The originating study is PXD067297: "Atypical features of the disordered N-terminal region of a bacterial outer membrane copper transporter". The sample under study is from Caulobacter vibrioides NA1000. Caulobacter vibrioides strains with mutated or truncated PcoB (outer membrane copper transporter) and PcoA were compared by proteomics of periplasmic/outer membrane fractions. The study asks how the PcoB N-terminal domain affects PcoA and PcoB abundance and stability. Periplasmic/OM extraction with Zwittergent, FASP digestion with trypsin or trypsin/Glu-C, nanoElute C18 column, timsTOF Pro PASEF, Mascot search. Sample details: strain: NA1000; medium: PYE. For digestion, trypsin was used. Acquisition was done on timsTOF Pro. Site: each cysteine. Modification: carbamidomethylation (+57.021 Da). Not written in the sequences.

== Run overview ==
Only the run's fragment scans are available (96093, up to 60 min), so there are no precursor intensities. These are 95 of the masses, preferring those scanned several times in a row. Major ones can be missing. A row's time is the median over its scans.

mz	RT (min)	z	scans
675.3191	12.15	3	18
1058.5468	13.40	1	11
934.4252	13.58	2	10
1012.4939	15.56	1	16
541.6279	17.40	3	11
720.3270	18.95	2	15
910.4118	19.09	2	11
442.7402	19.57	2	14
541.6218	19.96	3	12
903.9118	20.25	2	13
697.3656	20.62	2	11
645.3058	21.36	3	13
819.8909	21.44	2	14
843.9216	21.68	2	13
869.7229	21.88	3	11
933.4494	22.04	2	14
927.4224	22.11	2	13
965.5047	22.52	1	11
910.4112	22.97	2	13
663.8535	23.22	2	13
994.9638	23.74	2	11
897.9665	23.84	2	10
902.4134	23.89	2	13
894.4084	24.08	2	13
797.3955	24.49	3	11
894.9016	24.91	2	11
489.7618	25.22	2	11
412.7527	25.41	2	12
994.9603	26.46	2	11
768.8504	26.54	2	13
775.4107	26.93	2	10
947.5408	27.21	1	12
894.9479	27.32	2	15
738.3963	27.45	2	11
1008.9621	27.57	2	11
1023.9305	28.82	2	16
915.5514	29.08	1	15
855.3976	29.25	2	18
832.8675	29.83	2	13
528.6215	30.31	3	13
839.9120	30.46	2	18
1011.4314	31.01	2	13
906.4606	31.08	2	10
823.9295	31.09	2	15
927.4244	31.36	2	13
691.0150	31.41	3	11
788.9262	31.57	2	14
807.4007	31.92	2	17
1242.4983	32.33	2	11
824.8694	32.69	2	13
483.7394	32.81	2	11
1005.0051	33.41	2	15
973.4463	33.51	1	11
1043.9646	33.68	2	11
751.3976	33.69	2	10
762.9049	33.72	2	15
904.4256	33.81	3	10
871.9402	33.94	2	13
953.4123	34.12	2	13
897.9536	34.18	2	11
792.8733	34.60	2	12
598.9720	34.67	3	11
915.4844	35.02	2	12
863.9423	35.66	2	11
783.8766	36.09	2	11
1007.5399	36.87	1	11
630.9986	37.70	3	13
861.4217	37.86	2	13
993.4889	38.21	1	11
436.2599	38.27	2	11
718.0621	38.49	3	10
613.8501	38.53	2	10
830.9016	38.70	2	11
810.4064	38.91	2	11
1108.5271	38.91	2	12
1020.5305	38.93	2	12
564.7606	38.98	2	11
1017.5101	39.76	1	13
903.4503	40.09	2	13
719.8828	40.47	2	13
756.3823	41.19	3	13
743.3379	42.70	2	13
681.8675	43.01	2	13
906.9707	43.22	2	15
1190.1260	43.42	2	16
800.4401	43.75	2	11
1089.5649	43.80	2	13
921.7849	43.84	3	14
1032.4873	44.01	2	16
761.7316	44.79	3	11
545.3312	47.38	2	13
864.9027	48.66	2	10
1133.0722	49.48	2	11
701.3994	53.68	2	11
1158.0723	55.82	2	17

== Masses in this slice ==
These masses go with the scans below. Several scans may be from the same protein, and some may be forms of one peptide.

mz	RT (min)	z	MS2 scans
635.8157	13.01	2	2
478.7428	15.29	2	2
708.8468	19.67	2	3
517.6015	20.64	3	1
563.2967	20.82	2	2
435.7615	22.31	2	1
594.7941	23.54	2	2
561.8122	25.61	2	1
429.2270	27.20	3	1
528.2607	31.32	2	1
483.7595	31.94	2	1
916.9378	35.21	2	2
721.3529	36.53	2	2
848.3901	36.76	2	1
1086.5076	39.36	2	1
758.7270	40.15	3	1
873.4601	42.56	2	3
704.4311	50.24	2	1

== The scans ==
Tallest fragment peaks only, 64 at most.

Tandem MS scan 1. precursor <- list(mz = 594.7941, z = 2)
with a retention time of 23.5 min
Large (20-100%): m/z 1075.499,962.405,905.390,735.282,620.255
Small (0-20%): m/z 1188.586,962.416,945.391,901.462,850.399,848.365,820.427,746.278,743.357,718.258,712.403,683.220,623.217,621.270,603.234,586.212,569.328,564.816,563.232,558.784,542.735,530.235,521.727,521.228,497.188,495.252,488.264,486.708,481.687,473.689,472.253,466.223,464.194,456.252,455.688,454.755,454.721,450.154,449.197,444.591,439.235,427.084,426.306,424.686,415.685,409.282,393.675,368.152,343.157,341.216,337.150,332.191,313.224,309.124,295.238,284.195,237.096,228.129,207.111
Explained peaks: 284.195 b3; 313.224 a4; 341.216 b4; 343.157 internal GGLD; 368.152 y6++; 415.685 y7-H2O++; 424.686 y7++; 449.197 y3; 563.232 y4; 569.328 b6; 603.234 y5-NH3; 620.255 y5; 718.258 y6-NH3; 735.282 y6; 848.365 y7; 905.390 y8; 945.391 y9-NH3; 962.416 y9; 1075.499 y10
Proposed peptides:
1) ILGGLDGNNCR [0.99]

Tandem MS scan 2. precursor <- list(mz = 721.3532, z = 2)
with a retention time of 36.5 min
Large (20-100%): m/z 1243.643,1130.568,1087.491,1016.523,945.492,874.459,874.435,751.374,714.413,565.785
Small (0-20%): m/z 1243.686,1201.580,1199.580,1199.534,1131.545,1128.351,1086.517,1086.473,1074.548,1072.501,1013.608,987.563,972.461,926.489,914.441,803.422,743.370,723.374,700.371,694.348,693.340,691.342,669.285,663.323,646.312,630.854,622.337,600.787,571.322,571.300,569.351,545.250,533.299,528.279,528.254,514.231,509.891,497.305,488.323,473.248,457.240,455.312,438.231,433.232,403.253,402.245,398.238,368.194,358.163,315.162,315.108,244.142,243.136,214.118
Explained peaks: 243.136 b2; 402.245 y4; 691.342 b6; 694.348 y6; 751.374 y7; 914.441 y8; 1086.473 y10; 1199.580 y11
Proposed peptides:
1) LELDGYGYEGGLR [0.90]
Another precursor seems to contribute: VVIGGAACPESIIR, 2+, precursor 721.39. Ions: 488.323 y4; 714.413 y6; 1016.523 y9; 1130.568 y11; 1243.643 y12

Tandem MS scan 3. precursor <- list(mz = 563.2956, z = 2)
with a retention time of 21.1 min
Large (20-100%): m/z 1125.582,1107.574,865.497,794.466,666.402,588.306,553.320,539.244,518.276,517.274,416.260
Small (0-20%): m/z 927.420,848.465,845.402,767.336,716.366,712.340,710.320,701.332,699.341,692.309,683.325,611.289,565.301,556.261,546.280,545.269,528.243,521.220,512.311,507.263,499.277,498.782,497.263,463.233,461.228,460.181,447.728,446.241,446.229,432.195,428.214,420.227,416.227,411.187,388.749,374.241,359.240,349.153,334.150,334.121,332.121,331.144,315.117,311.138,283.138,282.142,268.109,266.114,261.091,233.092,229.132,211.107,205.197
Explained peaks: 229.132 y2-NH3; 233.092 a2; 261.091 b2; 331.144 internal MAQ; 332.121 b3; 359.240 y3; 416.260 y4; 460.181 b4; 498.782 y9++; 553.320 y5; 666.402 y6; 692.309 b6-H2O; 710.320 b6; 767.336 b7; 794.466 y7; 848.465 y8-NH3; 865.497 y8; 1125.582 precursor
Proposed peptides:
1) EMAQIHGLAR [0.99]

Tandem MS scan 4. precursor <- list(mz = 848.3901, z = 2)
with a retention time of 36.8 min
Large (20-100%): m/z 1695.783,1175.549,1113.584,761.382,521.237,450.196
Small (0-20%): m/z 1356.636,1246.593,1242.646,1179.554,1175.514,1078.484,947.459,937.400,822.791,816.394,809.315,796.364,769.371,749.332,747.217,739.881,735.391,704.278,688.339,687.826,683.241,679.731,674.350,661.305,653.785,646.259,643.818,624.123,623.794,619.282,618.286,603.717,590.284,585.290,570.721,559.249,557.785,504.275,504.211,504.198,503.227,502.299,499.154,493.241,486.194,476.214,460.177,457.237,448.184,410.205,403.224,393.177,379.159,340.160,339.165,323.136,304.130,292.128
Explained peaks: 292.128 internal YQ; 304.130 b3-H2O; 379.159 internal SYQ; 403.224 y3; 450.196 b4; 493.241 a5; 502.299 y4; 503.227 b5-H2O; 504.211 b5-NH3; 521.237 b5; 618.286 b6; 623.794 y11++; 674.350 y6; 687.826 y12++; 749.332 b7; 761.382 y7; 769.371 y13++; 947.459 y8; 1078.484 y9; 1175.549 y10; 1246.593 y11; 1356.636 y12-H2O; 1695.783 precursor
Proposed peptides:
1) ASYQAPMWSGDVEVR [0.99]

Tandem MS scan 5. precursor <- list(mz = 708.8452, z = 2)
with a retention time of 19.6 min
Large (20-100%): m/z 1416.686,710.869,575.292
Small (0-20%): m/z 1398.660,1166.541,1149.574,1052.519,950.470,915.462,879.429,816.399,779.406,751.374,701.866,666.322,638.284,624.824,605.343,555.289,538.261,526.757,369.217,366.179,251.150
Explained peaks: 251.150 b2; 366.179 b3; 538.261 b5; 638.284 y5; 666.322 b6; 751.374 y6; 779.406 b7; 879.429 y7; 950.470 y8; 1166.541 y10; 1416.686 precursor
Proposed peptides:
1) HIDTAQIYGNER [0.90]

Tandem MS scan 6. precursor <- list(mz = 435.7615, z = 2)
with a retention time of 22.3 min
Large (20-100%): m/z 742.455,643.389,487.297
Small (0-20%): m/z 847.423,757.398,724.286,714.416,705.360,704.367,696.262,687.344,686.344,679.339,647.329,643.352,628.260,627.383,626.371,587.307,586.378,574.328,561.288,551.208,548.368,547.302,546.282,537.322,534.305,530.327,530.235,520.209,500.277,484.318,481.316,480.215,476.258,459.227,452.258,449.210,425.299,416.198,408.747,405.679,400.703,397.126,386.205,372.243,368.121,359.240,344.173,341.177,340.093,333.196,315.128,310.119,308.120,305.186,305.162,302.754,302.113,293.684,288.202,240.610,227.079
Explained peaks: 288.202 y2; 293.684 y5++; 359.240 y3; 487.297 y4; 626.371 y6-NH3; 643.389 y6; 742.455 y7
Proposed peptides:
1) GAVGVQALR [0.99]

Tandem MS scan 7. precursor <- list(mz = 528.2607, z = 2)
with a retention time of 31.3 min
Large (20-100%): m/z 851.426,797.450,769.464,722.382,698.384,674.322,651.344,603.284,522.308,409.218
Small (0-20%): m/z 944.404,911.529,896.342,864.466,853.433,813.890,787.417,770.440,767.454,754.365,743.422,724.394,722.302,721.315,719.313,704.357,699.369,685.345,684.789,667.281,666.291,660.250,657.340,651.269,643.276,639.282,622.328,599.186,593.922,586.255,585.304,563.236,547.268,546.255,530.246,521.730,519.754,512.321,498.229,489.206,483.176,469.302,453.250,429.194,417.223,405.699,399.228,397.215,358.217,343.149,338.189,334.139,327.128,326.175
Explained peaks: 326.175 y5++; 334.139 b3; 409.218 y3; 519.754 precursor-NH3++; 522.308 y4; 651.344 y5; 722.382 y6; 851.426 y7
Proposed peptides:
1) GFEAELAYR [0.99]
Another precursor seems to contribute: LRELEGVLAGEGQGR, 3+, precursor 528.62. Ions: 512.321 b4; 603.284 y6; 674.322 y7; 698.384 b6; 797.450 b7

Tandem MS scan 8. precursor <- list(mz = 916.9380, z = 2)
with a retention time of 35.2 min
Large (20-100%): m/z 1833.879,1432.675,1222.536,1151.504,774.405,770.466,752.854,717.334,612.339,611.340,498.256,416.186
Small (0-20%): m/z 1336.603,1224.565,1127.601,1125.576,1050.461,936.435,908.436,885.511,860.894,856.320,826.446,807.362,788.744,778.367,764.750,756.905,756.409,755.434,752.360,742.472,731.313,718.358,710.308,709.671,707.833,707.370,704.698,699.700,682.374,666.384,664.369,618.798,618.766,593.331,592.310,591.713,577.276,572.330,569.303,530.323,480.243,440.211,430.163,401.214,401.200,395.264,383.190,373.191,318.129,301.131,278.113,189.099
Explained peaks: 383.190 b4-H2O; 401.200 b4; 416.186 y3; 480.243 b5-H2O; 498.256 b5; 593.331 b6-H2O; 611.340 b6; 664.369 b7-H2O; 682.374 b7; 707.833 y12-H2O++; 752.360 y13++; 807.362 y6; 908.436 precursor-NH3++; 1050.461 y8; 1125.576 b11; 1151.504 y9; 1222.536 y10; 1432.675 y12
Proposed peptides:
1) LSEAPIATDQVEYHPY [0.99]

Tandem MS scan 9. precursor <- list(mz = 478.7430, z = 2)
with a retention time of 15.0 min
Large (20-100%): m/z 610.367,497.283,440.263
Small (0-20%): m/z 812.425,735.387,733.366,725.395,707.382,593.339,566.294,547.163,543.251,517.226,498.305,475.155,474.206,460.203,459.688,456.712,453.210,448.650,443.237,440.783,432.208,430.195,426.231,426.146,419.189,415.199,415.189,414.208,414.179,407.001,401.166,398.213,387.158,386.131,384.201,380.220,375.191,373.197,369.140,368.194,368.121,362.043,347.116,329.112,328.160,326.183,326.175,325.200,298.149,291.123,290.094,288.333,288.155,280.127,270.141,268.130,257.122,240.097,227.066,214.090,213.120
Explained peaks: 325.200 y3-H2O; 326.183 y3-NH3; 329.112 b4-H2O; 347.116 b4; 432.208 a5; 440.263 y4; 460.203 b5; 497.283 y5; 517.226 b6; 593.339 y6-NH3; 610.367 y6; 707.382 y7-H2O; 725.395 y7; 812.425 y8
Proposed peptides:
1) GSSDLGPPAR [0.99]

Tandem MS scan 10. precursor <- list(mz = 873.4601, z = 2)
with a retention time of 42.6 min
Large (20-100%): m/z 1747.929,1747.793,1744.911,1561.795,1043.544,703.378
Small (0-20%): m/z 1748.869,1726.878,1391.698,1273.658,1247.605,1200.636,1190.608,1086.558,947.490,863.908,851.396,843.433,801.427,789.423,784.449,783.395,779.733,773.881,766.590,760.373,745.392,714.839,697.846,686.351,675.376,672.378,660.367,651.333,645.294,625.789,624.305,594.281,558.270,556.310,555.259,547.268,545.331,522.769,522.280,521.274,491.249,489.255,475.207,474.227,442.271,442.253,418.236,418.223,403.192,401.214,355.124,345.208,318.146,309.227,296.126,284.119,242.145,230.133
Explained peaks: 418.236 y4; 442.271 b5; 522.280 y10++; 547.268 y5; 556.310 b6; 660.367 y6; 686.351 b7-NH3; 703.378 b7; 783.395 b8-NH3; 1043.544 y10; 1086.558 b11; 1190.608 y11; 1391.698 y13; 1561.795 y15
Proposed peptides:
1) AIGLSNFPSAQLEEAAK [0.99]

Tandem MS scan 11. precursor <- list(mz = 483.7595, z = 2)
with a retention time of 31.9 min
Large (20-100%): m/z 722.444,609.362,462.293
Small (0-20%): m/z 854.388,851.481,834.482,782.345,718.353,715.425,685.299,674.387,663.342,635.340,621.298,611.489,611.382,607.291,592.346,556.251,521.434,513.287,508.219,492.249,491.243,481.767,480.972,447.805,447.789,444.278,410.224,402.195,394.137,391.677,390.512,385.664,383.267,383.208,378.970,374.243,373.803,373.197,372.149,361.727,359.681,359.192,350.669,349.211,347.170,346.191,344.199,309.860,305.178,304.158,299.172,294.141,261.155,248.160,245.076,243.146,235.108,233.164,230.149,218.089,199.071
Explained peaks: 230.149 y2-H2O; 245.076 b2; 248.160 y2; 305.178 y5++; 349.211 y3; 361.727 y6++; 374.243 internal IFL; 444.278 y4-H2O; 462.293 y4; 609.362 y5; 722.444 y6; 851.481 y7
Proposed peptides:
1) DEIFLTTK [0.99]

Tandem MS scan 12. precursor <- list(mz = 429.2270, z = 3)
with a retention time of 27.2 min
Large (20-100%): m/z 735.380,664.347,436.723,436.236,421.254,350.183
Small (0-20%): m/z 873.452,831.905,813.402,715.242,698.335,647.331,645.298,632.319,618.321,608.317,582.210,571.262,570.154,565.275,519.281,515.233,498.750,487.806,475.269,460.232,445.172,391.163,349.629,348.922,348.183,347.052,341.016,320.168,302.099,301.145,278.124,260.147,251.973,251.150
Explained peaks: 391.163 internal GADF; 421.254 y3; 436.723 y8++; 664.347 y6; 735.380 y7
Proposed peptides:
1) SVNLHAGADFVR [0.90]

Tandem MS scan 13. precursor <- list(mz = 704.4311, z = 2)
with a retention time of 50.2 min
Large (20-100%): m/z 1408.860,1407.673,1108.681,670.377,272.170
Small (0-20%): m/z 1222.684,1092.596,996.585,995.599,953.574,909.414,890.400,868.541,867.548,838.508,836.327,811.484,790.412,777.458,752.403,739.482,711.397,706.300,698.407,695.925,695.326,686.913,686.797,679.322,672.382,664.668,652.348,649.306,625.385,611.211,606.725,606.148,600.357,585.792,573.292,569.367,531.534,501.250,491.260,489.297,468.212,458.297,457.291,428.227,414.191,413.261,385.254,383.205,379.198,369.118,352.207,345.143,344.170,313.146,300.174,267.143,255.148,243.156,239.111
Explained peaks: 255.148 y2-NH3; 272.170 y2; 300.174 b2; 385.254 y3; 413.261 b3; 569.367 y5; 652.348 b5-NH3; 695.925 precursor-NH3++; 739.482 y7; 867.548 y8; 995.599 y9; 1108.681 y10
Proposed peptides:
1) WIIQQGIIAIPR [0.99]

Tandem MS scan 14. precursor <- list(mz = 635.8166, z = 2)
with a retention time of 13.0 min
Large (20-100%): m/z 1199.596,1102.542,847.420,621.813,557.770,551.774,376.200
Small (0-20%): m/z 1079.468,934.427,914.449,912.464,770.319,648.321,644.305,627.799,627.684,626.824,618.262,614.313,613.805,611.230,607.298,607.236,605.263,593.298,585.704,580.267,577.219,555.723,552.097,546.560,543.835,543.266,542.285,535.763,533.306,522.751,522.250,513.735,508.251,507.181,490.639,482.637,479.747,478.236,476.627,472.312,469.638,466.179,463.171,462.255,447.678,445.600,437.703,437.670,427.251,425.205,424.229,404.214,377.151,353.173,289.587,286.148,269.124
Explained peaks: 462.255 y4; 543.266 y11-NH3++; 551.774 y11++; 648.321 y6; 847.420 y8; 1102.542 y11; 1199.596 y12
Proposed peptides:
1) APPASAQDAEVSK [0.75]

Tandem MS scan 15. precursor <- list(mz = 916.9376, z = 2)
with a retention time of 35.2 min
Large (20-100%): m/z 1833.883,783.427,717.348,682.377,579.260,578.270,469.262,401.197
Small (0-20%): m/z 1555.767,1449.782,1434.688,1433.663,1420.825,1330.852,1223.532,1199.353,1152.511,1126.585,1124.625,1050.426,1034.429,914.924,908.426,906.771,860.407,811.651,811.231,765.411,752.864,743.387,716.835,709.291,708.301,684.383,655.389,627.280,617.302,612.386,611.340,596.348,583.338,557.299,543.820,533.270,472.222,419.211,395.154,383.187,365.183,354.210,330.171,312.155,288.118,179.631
The same precursor as scan 8 and at about the same time. Shared peaks include that scan's b4, b6 and b7.
Explained peaks: 288.118 internal SEA; 312.155 b3-H2O; 330.171 b3; 383.187 b4-H2O; 401.197 b4; 579.260 y4; 611.340 b6; 682.377 b7; 708.301 y5; 716.835 y12++; 765.411 b8-H2O; 783.427 b8; 860.407 y15++; 908.426 precursor-NH3++
Proposed peptides:
1) LSEAPIATDQVEYHPY [0.99]

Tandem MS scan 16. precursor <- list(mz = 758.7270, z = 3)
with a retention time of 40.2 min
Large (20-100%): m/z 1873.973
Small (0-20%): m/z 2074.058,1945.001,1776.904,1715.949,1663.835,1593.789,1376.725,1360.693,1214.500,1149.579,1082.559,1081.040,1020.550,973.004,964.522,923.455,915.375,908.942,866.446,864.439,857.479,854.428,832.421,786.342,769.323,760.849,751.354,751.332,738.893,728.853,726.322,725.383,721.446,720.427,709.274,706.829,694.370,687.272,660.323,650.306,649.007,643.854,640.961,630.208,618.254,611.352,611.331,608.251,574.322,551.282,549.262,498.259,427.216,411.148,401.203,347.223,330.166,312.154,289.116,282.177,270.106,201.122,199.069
Against scan 8, the neutral mass is about 441.30 Da heavier. Shared peaks include that scan's b4, b5 and b6. Shifted by that mass, divided by the ion's charge: that scan's y3 to 857.479 (y7 here), y10 to 1663.835 (y14 here), y12 to 1873.973 (y16 here), y13++ to 973.004 (y17++ here).
Explained peaks: 201.122 b2; 312.154 b3-H2O; 330.166 b3; 347.223 y3; 401.203 b4; 498.259 b5; 574.322 internal PYLSL; 611.331 b6; 649.007 y17+++; 720.427 y6; 832.421 y14++; 857.479 y7; 973.004 y17++; 1020.550 y8; 1081.040 y19++; 1149.579 y9; 1376.725 y11; 1663.835 y14; 1776.904 y15; 1873.973 y16; 1945.001 y17; 2074.058 y18
Proposed peptides:
1) LSEAPIATDQVEYHPYLSLK [0.99]
Another precursor seems to contribute: NEAGEWVEPSDVVITTEGSTR, 3+, precursor 759.36. Ions: 549.262 y5; 650.306 y6; 687.272 b6; 751.354 y7; 786.342 b7; 864.439 y8; 915.375 b8; 1214.500 b11

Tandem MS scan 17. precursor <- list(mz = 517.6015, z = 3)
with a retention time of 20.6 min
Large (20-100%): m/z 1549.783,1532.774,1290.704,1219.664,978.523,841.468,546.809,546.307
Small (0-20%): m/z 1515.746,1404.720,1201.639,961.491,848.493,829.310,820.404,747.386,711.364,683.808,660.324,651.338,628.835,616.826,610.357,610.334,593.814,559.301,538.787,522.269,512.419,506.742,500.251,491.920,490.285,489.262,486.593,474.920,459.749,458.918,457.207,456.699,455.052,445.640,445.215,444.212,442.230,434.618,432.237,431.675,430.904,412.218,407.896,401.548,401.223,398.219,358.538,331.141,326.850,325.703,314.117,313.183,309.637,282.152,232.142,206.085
Compared with scan 3, the neutral mass is about 425.21 Da heavier. Moved by the same mass: scan 3's y4 to 841.468 (y8 here), y5 to 978.523 (y9 here), y7 to 1219.664 (y11 here), y8 to 1290.704 (y12 here).
Explained peaks: 232.142 y2; 314.117 b3-H2O; 331.141 internal MAQ; 430.904 y12+++; 444.212 y4; 546.307 y10++; 546.809 y10++ 13C; 593.814 b11-H2O++; 610.334 y11++; 651.338 b12-H2O++; 660.324 b12++; 711.364 y13++; 841.468 y8; 961.491 y9-NH3; 978.523 y9; 1201.639 y11-H2O; 1219.664 y11; 1290.704 y12; 1404.720 y13-NH3
Proposed peptides:
1) EMAQIHGLARPDGR [0.99]

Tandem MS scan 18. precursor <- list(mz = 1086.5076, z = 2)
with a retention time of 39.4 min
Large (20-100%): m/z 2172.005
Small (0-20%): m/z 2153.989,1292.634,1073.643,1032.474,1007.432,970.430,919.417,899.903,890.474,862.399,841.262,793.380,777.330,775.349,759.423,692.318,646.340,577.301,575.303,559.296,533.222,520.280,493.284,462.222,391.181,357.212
Explained peaks: 357.212 b4; 391.181 y3; 462.222 y4; 520.280 b5; 559.296 b6-H2O; 575.303 y5; 577.301 b6; 646.340 y6; 692.318 b7; 759.423 y7; 775.349 b8-H2O; 793.380 b8; 862.399 b9-H2O; 890.474 y8; 899.903 y17-NH3++; 919.417 b10-H2O; 970.430 y19-H2O++; 2172.005 precursor
Proposed peptides:
1) LTAAYGDTSGDTEMLAIADEK [0.99]

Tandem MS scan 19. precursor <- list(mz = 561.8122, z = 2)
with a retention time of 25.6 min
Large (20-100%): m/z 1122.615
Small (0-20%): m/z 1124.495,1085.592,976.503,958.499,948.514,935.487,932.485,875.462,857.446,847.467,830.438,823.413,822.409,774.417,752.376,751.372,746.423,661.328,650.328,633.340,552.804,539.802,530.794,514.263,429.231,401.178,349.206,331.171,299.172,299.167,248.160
Compared with scan 11, this peptide measures about 156.11 Da heavier. Recurring here: scan 11's y2 and y3. Shifted by that mass: scan 11's b2 to 401.178 (b3 here).
Explained peaks: 248.160 y2; 331.171 b5++; 349.206 y3; 401.178 b3; 429.231 b7-H2O++; 514.263 b4; 552.804 precursor-H2O++; 661.328 b5; 746.423 a6; 774.417 b6; 847.467 a7; 857.446 b7-H2O; 875.462 b7; 948.514 y8-H2O; 958.499 b8-H2O; 976.503 b8; 1122.615 precursor
Proposed peptides:
1) RDEIFLTTK [0.99]
Another precursor seems to contribute: ANLATFEAQR, 2+, precursor 560.79. Ions: 299.172 b3; 650.328 y5; 751.372 y6; 822.409 y7

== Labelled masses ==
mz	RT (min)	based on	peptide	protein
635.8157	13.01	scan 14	APPASAQDAEVSK (uncertain)	TonB-dependent receptor (A0A0H3C421), if the peptide is right
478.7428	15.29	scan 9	GSSDLGPPAR	TonB-dependent receptor (A0A0H3C421)
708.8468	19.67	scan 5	HIDTAQIYGNER	2,5-diketo-D-gluconic acid reductase (A0A0H3CDD0)
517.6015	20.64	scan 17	EMAQIHGLARPDGR	2,5-diketo-D-gluconic acid reductase (A0A0H3CDD0)
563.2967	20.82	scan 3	EMAQIHGLAR	2,5-diketo-D-gluconic acid reductase (A0A0H3CDD0)
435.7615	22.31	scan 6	GAVGVQALR	TonB-dependent receptor (A0A0H3C421)
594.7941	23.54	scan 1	ILGGLDGNNCR	cicA
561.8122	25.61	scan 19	RDEIFLTTK	2,5-diketo-D-gluconic acid reductase (A0A0H3CDD0)
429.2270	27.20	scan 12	SVNLHAGADFVR	TonB-dependent receptor (A0A0H3C421)
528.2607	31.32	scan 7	GFEAELAYR	TonB-dependent receptor (A0A0H3C421)
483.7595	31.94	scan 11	DEIFLTTK	2,5-diketo-D-gluconic acid reductase (A0A0H3CDD0)
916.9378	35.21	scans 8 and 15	LSEAPIATDQVEYHPY	2,5-diketo-D-gluconic acid reductase (A0A0H3CDD0)
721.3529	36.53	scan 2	LELDGYGYEGGLR	TonB-dependent receptor (A0A0H3C421)
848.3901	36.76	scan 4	ASYQAPMWSGDVEVR	TonB-dependent receptor (A0A0H3C421)
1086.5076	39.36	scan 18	LTAAYGDTSGDTEMLAIADEK	cicA
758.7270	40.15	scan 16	LSEAPIATDQVEYHPYLSLK	2,5-diketo-D-gluconic acid reductase (A0A0H3CDD0)
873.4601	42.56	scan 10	AIGLSNFPSAQLEEAAK	2,5-diketo-D-gluconic acid reductase (A0A0H3CDD0)
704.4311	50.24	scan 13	WIIQQGIIAIPR	2,5-diketo-D-gluconic acid reductase (A0A0H3CDD0)

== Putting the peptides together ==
- Scans 1 and 18: 2 peptides of Protein CicA (cicA, B8GX15). These scans cover residues 164-174 and 192-212 of its 222 residues.
- Scans 2, 4, 6, 7, 9 and 12: 6 peptides of TonB-dependent receptor (CCNA_00214, A0A0H3C421). These scans cover residues 368-376, 404-416, 545-553, 561-582 and 592-606 of its 681 residues. Scan 14 may belong here too.
- Scans 3, 5, 8, 10, 11, 13, 15, 16, 17 and 19: 9 peptides of 2,5-diketo-D-gluconic acid reductase (CCNA_03541, A0A0H3CDD0). These scans cover residues 44-55, 68-76, 135-171, 219-230 and 252-265 of its 279 residues.